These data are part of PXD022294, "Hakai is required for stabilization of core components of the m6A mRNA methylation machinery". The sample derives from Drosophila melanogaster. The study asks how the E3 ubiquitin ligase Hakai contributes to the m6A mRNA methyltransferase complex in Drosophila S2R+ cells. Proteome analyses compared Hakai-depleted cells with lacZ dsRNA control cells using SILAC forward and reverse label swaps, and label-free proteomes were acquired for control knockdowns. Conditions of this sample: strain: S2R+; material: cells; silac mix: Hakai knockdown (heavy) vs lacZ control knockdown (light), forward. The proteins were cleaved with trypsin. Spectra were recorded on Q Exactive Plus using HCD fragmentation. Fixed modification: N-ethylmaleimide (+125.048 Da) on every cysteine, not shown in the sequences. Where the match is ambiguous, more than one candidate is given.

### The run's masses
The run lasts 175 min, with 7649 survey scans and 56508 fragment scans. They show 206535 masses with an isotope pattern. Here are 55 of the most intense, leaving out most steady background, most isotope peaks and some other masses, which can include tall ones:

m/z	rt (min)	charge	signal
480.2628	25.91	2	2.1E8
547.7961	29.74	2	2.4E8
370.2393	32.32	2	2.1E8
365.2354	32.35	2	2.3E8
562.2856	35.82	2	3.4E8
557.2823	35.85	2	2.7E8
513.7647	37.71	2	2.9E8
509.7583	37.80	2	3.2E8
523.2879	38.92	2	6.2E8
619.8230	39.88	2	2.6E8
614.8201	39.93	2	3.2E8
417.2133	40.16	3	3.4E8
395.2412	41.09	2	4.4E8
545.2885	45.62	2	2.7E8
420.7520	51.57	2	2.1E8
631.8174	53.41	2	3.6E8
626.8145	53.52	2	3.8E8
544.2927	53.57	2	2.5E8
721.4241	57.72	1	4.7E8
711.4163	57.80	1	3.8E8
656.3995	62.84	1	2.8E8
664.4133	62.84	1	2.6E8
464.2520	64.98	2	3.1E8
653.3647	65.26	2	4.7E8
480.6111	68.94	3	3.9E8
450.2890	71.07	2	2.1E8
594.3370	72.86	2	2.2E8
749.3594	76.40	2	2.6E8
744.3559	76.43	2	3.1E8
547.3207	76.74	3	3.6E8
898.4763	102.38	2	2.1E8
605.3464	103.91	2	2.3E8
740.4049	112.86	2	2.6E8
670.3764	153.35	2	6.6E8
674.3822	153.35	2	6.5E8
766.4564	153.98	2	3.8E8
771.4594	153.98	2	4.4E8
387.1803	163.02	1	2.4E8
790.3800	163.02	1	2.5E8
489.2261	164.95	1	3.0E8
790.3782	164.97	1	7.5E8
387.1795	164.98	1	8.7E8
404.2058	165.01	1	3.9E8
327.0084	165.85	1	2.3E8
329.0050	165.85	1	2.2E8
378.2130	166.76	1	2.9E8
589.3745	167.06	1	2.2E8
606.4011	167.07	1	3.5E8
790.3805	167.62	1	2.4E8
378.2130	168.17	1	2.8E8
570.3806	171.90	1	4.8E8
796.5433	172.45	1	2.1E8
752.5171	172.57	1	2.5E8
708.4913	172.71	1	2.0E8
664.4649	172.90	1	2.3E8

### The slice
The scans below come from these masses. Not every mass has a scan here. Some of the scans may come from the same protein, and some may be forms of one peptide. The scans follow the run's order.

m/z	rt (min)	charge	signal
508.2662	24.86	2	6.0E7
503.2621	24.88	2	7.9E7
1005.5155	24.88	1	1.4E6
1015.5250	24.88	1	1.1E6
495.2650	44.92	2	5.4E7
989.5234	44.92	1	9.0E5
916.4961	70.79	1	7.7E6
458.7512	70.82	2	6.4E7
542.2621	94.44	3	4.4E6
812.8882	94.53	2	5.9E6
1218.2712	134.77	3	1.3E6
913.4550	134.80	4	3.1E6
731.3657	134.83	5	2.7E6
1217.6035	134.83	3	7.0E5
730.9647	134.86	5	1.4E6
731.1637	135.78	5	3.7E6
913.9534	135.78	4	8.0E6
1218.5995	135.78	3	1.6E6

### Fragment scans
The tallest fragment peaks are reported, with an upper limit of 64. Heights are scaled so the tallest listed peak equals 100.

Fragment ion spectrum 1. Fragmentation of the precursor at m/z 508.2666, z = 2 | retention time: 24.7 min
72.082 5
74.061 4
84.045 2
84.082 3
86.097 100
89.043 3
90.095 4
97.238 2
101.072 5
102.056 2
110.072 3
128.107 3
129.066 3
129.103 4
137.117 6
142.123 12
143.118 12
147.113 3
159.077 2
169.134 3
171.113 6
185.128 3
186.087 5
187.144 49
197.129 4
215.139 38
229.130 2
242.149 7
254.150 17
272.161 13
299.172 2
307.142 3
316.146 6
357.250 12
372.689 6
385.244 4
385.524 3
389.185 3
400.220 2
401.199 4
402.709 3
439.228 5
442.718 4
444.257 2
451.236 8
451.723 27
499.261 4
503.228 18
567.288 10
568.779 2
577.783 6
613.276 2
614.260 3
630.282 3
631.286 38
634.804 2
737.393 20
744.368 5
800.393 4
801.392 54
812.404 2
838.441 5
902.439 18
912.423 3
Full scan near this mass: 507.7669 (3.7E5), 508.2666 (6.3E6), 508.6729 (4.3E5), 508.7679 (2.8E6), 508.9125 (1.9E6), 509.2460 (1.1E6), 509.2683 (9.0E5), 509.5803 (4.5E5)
Candidate: ITGIQNM[+15.9949]GR[+10.0083] - 99%
Peak labels:
immonium L/I 86.097
y7 801.392
a2 187.144
y5 631.286
b2 215.139
y8++ 451.723
y7-CH4SO 737.393
y8 902.439
y4 503.228
b3-H2O 254.150
b3 272.161
a4 357.250
int(GI-CO) 143.118
y5-CH4SO 567.288
y2 242.149
y6++ 372.689
y5++ 316.146
int(GI) 171.113
immonium Q 101.072
y6 744.368
y8-CH4SO 838.441
y4-CH4SO 439.228
parent-H2O++ 499.261
y7++ 401.199
y8-H2O++ 442.718
b4 385.244
immonium T 74.061
b2-H2O 197.129
y5-NH3 614.260
y3 389.185
y1 185.128
int(TGIQ) 400.220
int(TG) 159.077
immonium Q-NH3 84.045
int(GIQ) 299.172

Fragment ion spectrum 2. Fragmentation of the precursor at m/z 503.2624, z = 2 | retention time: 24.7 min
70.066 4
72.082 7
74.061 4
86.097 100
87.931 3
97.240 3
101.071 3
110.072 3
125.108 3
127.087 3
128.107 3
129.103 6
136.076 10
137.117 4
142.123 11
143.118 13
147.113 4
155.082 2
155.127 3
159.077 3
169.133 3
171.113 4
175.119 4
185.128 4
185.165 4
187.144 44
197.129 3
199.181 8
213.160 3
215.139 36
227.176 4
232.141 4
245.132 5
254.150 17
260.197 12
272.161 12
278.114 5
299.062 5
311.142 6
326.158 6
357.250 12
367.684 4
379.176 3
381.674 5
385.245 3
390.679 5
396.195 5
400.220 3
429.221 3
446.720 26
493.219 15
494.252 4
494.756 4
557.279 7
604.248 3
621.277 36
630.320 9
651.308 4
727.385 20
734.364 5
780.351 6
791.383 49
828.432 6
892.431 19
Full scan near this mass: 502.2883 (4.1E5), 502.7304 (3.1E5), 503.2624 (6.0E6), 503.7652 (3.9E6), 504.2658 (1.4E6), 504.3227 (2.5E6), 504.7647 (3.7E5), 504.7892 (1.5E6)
Against scan 1, the neutral mass is about 10.01 Da lighter. Shared peaks include that scan's b2, b3 and b4. Moved by the same mass: scan 1's y1 to 175.119, y2 to 232.141, y3 to 379.176, y4 to 493.219, y5 to 621.277.
Candidate: ITGIQNM[+15.9949]GR - 99%
Peak labels:
immonium L/I 86.097
y7 791.383
a2 187.144
y5 621.277
b2 215.139
y8++ 446.720
y7-CH4SO 727.385
y8 892.431
b3-H2O 254.150
y4 493.219
int(GI-CO) 143.118
b3 272.161
a4 357.250
y5-CH4SO 557.279
y5++ 311.142
y8-CH4SO 828.432
y6 734.364
y7++ 396.195
parent-H2O++ 13C 494.756
parent-H2O++ 494.252
y1 175.119
immonium T 74.061
y2 232.141
int(GI) 171.113
y6++ 367.684
y3 379.176
y4-CH4SO 429.221
y5-NH3 604.248
immonium Q 101.071
b4 385.245
int(TGIQ) 400.220
b2-H2O 197.129
int(TG) 159.077

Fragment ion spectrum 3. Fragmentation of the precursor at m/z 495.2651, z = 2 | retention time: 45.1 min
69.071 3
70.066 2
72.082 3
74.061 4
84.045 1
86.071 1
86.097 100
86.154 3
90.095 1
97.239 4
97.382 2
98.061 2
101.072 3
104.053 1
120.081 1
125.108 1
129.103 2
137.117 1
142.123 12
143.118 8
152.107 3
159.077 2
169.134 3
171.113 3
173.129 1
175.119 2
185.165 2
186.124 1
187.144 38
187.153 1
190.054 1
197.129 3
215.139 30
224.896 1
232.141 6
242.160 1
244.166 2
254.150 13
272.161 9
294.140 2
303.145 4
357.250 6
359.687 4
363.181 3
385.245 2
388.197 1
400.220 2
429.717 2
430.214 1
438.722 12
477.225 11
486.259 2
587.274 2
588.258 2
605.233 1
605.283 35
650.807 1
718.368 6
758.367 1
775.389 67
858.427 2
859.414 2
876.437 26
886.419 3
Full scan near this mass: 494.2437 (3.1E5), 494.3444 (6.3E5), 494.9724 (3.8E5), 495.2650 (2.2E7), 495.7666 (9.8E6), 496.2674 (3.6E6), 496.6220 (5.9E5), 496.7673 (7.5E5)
Relative to scan 2, this peptide measures about 15.99 Da lighter. Shared peaks include that scan's b2, b3, b4, y1 and y2. Moved by the same mass, divided by the ion's charge: that scan's y3 to 363.181, y4 to 477.225, y5 to 605.283, y5++ to 303.145, y6 to 718.368.
Candidate: ITGIQNMGR - 99%
Peak labels:
immonium L/I 86.097
y7 775.389
a2 187.144
y5 605.283
b2 215.139
y8 876.437
b3-H2O 254.150
y8++ 438.722
y4 477.225
b3 272.161
int(GI-CO) 143.118
y6 718.368
a4 357.250
y2 232.141
y5++ 303.145
immonium T 74.061
y6++ 359.687
y3 363.181
b2-H2O 197.129
int(GI) 171.113
immonium Q 101.072
y5-NH3 588.258
parent-H2O++ 486.259
int(TGIQ) 400.220
y8-H2O++ 429.717
y1 175.119
int(TG) 159.077
y8-H2O 858.427
b4 385.245
a3 244.166
y8-NH3 859.414
immonium Q-NH3 84.045
y8-NH3++ 430.214
y7-NH3 758.367
immonium M 104.053
y7++ 388.197

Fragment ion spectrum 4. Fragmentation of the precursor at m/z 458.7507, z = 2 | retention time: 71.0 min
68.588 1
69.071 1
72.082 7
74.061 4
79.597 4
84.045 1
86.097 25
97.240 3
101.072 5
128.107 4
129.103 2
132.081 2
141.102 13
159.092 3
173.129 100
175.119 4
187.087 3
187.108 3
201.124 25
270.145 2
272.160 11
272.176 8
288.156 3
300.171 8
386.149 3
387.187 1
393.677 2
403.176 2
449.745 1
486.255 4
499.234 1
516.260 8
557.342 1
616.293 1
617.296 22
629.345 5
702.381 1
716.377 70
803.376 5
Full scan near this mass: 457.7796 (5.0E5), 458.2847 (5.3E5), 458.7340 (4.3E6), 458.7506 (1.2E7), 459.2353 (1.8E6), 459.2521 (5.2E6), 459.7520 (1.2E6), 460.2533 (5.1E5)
Candidate: TVSIICR - 99%
Peak labels:
a2 173.129
y5 716.377
immonium L/I 86.097
b2 201.124
y3 516.260
immonium V 72.082
y4 629.345
a1 74.061
y1 175.119
int(VS) 187.108
b3 288.156
y2-NH3 386.149
b3-H2O 270.145
y2 403.176
parent-H2O++ 449.745
y3-NH3 499.234

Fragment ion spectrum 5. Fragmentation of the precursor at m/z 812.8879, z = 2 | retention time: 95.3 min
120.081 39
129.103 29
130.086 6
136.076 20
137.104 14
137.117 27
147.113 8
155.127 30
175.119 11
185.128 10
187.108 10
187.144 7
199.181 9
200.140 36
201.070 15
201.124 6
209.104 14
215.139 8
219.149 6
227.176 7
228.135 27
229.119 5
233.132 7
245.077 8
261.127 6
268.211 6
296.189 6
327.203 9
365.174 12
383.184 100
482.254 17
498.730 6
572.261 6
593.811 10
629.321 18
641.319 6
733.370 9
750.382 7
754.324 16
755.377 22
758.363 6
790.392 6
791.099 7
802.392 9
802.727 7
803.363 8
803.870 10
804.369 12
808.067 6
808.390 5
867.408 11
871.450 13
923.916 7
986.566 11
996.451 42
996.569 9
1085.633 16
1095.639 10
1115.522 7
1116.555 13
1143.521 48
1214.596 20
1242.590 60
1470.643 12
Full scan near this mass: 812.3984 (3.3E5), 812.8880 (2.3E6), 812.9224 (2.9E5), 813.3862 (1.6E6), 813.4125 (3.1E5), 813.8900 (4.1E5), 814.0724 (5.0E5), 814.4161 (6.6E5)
Candidate: DVER[+10.0083]EDIEFVCK[+8.0142] - 99%
Peak labels:
y2 383.184
b10 1242.590
b9 1143.521
b8 996.451
immonium F 120.081
y1 155.127
y1-H2O 137.117
y11++ 755.377
a10 1214.596
y4 629.321
y3 482.254
b6 754.324
y6 871.450
b11 1470.643
y2-H2O 365.174
parent-NH3++ 804.369
b7 867.408
a2 187.108
int(ED) 245.077
y8 1115.522
y9++ 641.319
b9++ 572.261
y5 758.363
b8++ 498.730
int(VE-CO) 201.124
int(VE) 229.119

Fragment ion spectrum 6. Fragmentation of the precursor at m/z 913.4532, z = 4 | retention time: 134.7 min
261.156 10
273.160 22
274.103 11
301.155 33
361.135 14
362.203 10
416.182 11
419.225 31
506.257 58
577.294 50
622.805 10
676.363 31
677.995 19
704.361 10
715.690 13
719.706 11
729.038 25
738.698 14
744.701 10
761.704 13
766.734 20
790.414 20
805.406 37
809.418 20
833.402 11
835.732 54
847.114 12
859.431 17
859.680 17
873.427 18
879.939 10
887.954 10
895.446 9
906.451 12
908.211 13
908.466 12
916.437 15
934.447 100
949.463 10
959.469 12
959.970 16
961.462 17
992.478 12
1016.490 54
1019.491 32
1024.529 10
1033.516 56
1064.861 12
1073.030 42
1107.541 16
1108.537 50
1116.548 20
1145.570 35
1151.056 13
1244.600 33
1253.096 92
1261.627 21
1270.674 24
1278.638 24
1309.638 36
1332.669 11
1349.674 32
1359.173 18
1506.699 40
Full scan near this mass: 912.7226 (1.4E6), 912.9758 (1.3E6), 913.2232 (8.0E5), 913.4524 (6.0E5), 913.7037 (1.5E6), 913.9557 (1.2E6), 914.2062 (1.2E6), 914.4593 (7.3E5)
Candidate: TLHCRPIASLDHFTAENLSSADLVEEVASGTNK - 99%
Peak labels:
y9 934.447
b22++ 1253.096
y5 506.257
y10 1033.516
b22+++ 835.732
b17++ 1016.490
y6 577.294
b18++ 1073.030
y8 805.406
b23++ 1309.638
y12-NH3 1244.600
y4 419.225
y7 676.363
y12 1261.627
b19++ 1116.548
b17+++ 677.995
b24++ 1359.173
b23+++ 873.427
b14++ 859.431
b16++ 13C 959.970
b19-H2O++ 1107.541
y9-H2O 916.437
int(SSAD) 361.135
b18+++ 715.690
b20-H2O++ 1151.056
b26+++ 992.478
b16++ 959.469
b24+++ 906.451
b11 1332.669
b6 833.402
int(SAD) 274.103
b19+++ 744.701
b25+++ 949.463
y2 261.156
y12-NH3++ 622.805
y3 362.203

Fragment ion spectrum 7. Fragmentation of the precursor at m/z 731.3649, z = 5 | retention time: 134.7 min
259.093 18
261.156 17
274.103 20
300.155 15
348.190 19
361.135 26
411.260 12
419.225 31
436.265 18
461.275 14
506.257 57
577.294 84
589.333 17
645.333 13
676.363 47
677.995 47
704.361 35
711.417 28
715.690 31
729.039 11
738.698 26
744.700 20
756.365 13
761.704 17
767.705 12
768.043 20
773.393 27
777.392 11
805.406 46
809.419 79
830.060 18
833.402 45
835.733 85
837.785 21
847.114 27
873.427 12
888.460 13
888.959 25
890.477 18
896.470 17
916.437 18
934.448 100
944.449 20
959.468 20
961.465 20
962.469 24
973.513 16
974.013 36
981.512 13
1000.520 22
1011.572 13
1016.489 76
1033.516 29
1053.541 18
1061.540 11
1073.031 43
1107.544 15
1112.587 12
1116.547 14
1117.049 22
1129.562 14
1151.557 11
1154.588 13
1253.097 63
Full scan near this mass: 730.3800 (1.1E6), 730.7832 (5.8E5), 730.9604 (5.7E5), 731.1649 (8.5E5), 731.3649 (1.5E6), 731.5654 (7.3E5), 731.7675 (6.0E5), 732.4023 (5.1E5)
Candidate: TLHCRPIASLDHFTAENLSSADLVEEVASGTNK selected as M+2 - 90%
Peak labels:
y9 934.448
b22+++ 835.733
y6 577.294
b17++ 1016.489
b22++ 1253.097
y5 506.257
y7 676.363
b17+++ 677.995
y8 805.406
b6 833.402
b18++ 1073.031
b18+++ 715.690
y4 419.225
y10 1033.516
int(SSAD) 361.135
b19++ 13C 1117.049
int(SAD) 274.103
b19+++ 744.700
b16++ 959.468
int(EE) 259.093
y9-H2O 916.437
y2 261.156
int(ADL) 300.155
b19-H2O++ 1107.544
b19++ 1116.547
b23+++ 873.427
b20-NH3++ 1151.557

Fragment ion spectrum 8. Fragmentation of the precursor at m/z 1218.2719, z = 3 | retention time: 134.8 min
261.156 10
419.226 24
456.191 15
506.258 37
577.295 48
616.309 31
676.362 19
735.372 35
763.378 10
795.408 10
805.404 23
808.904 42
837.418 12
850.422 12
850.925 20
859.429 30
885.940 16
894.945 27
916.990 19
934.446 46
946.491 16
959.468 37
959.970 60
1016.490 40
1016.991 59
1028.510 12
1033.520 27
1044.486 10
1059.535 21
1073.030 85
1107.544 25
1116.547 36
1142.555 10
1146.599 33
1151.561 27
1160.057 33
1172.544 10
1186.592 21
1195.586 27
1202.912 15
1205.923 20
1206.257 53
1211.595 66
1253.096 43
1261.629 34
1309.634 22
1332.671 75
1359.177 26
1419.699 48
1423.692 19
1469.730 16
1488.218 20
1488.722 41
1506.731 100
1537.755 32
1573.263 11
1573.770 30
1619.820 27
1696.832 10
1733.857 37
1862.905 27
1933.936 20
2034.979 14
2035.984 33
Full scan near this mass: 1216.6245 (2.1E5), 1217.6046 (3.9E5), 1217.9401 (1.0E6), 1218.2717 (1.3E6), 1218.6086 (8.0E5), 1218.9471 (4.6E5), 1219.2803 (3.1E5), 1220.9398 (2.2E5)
Candidate: TLHCRPIASLDHFTAENLSSADLVEEVASGTNK selected as M+2 - 99%
Peak labels:
y15 1506.731
b18++ 1073.030
b11 1332.671
parent-H2O+++ 1211.595
b16++ 13C 959.970
b17++ 13C 1016.991
y6 577.295
y14 1419.699
y9 934.446
b22++ 1253.096
b13++ 808.904
y15-H2O 1488.722
b17++ 1016.490
y5 506.258
b16++ 959.468
y17 1733.857
b19++ 1116.547
b12++ 735.372
y12 1261.629
y11 1146.599
y20 13C 2035.984
b20++ 1160.057
b27++ 1537.755
b14++ 859.429
b28++ 13C 1573.770
b15++ 894.945
b21++ 1195.586
y18 1862.905
y10 1033.520
b20-NH3++ 1151.561
y16 1619.820
b24++ 1359.177
b19-H2O++ 1107.544
y4 419.226
y8 805.404
b23++ 1309.634
b14-H2O++ 13C 850.925
b26++ 1488.218
y19 1933.936
b25++ 1423.692
y7 676.362
b12 1469.730
b15-H2O++ 885.940
b7 946.491
y20 2034.979
b14-H2O++ 850.422
b28++ 1573.263
y2 261.156

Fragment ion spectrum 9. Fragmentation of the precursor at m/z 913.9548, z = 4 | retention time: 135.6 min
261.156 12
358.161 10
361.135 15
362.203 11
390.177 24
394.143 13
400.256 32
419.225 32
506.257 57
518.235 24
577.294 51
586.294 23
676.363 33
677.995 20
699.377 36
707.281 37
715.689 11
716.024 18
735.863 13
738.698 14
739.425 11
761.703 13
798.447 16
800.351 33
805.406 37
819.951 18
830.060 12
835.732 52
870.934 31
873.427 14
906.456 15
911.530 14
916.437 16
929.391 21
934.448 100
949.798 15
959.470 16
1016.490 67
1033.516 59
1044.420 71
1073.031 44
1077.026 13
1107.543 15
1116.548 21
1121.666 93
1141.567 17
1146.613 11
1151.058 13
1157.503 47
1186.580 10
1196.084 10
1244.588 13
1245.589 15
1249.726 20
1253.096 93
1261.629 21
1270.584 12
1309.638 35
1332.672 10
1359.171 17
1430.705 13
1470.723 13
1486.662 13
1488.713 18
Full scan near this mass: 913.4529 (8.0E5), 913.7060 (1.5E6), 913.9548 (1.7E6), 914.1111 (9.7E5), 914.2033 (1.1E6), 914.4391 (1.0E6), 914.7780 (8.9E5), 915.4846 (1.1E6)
Candidate: TLHCRPIASLDHFTAENLSSADLVEEVASGTNK selected as M+2 - 99%
Peak labels:
y9 934.448
b22++ 1253.096
b17++ 1016.490
y10 1033.516
y5 506.257
b22+++ 835.732
y6 577.294
b18++ 1073.031
y8 805.406
b23++ 1309.638
y7 676.363
y4 419.225
b19++ 1116.548
y12 1261.629
b17+++ 677.995
b18+++ 13C 716.024
y15-H2O 1488.713
b24++ 1359.171
b16++ 959.470
y9-H2O 916.437
int(SSAD) 361.135
b24+++ 906.456
b19-H2O++ 1107.543
b23+++ 873.427
b20-H2O++ 1151.058
y2 261.156
y3 362.203
b18+++ 715.689
b11 1332.672
int(VEE) 358.161
b21-H2O++ 1186.580

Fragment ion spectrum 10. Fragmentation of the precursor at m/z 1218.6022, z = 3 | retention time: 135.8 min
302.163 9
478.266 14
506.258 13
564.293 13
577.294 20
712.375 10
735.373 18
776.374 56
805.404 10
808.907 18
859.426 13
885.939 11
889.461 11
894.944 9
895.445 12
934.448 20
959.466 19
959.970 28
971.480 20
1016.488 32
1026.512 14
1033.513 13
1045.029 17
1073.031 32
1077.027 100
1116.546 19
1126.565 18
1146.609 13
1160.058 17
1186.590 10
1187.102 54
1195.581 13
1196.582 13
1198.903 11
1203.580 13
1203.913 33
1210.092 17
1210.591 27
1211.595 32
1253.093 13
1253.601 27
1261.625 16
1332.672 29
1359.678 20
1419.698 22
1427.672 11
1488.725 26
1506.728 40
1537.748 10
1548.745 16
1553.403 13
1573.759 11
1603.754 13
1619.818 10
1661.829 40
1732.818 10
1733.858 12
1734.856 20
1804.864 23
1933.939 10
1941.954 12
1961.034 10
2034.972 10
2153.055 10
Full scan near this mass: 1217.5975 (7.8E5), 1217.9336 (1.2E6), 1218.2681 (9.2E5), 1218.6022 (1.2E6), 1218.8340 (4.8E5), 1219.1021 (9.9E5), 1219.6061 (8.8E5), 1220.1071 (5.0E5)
Candidate: TLHCRPIASLDHFTAENLSSADLVEEVASGTNK selected as M+3 - 99%
Peak labels:
y15 1506.728
b18++ 1073.031
parent-H2O+++ 1211.595
b17++ 1016.488
b11 1332.672
b16++ 13C 959.970
b22++ 13C 1253.601
y15-H2O 1488.725
y14 1419.698
y6 577.294
y17 13C 1734.856
y9 934.448
b19++ 1116.546
b16++ 959.466
b13++ 808.907
b12++ 735.373
b20++ 1160.058
y12 1261.625
b14++ 859.426
y10 1033.513
y5 506.258
b22++ 1253.093
y11 1146.609
b21++ 1195.581
b15++ 13C 895.445
y17 1733.858
b15-H2O++ 885.939
y8 805.404
y16 1619.818
b27++ 1537.748
y19 1933.939
y20 2034.972
b15++ 894.944

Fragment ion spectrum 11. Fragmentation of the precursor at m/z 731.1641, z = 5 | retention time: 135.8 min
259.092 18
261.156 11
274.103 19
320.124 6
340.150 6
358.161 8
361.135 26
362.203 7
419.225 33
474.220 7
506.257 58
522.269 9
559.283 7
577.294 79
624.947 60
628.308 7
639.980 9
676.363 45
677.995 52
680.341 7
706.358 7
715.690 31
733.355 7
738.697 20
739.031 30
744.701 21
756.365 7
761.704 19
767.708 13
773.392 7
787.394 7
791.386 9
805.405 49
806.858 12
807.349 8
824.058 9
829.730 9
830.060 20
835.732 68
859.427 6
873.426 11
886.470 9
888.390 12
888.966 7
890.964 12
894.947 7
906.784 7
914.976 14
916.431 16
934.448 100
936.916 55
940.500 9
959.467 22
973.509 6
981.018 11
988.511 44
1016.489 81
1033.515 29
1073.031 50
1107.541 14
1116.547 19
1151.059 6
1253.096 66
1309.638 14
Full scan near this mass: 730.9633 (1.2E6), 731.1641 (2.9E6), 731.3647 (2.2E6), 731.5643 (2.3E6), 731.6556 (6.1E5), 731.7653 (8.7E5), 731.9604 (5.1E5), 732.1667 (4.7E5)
Candidate: TLHCRPIASLDHFTAENLSSADLVEEVASGTNK selected as M+1 - 99%
Peak labels:
y9 934.448
b17++ 1016.489
y6 577.294
b22+++ 835.732
b22++ 1253.096
y5 506.257
b17+++ 677.995
b18++ 1073.031
y8 805.405
y7 676.363
y4 419.225
b18+++ 715.690
y10 1033.515
int(SSAD) 361.135
b16++ 959.467
b19+++ 744.701
int(SAD) 274.103
b19++ 1116.547
int(EE) 259.092
y9-H2O 916.431
b23++ 1309.638
b19-H2O++ 1107.541
b23+++ 873.426
y2 261.156
b16+++ 639.980
int(VEE) 358.161
y8-H2O 787.394
y6-H2O 559.283
b15++ 894.947
y3 362.203
int(VEE-H2O) 340.150
b20-H2O++ 1151.059
b14++ 859.427

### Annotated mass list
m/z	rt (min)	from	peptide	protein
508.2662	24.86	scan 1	ITGIQNM[+15.9949]GR[+10.0083]	CCT4
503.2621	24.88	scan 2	ITGIQNM[+15.9949]GR	CCT4
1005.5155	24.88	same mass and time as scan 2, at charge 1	ITGIQNM[+15.9949]GR	CCT4
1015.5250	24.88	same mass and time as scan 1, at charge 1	ITGIQNM[+15.9949]GR[+10.0083]	CCT4
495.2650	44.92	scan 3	ITGIQNMGR	CCT4
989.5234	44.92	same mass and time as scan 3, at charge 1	ITGIQNMGR	CCT4
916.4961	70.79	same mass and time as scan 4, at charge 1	TVSIICR	CCT4
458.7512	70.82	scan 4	TVSIICR	CCT4
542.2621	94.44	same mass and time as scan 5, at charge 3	DVER[+10.0083]EDIEFVCK[+8.0142]	CCT4
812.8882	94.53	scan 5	DVER[+10.0083]EDIEFVCK[+8.0142]	CCT4
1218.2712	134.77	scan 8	TLHCRPIASLDHFTAENLSSADLVEEVASGTNK selected as M+2	CCT4
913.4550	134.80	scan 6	TLHCRPIASLDHFTAENLSSADLVEEVASGTNK	CCT4
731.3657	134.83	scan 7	TLHCRPIASLDHFTAENLSSADLVEEVASGTNK selected as M+2	CCT4
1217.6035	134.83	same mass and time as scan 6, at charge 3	TLHCRPIASLDHFTAENLSSADLVEEVASGTNK	CCT4
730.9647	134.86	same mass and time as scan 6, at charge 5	TLHCRPIASLDHFTAENLSSADLVEEVASGTNK	CCT4
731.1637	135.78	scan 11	TLHCRPIASLDHFTAENLSSADLVEEVASGTNK selected as M+1	CCT4
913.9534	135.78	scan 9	TLHCRPIASLDHFTAENLSSADLVEEVASGTNK selected as M+2	CCT4
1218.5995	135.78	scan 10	TLHCRPIASLDHFTAENLSSADLVEEVASGTNK selected as M+3	CCT4

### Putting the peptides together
- Scans 1, 2, 3, 4, 5, 6, 7, 8, 9, 10 and 11: 4 peptides of T-complex protein 1 subunit delta (CCT4, Q9VK69). These scans cover residues 321-365 and 369-384 of its 533 residues.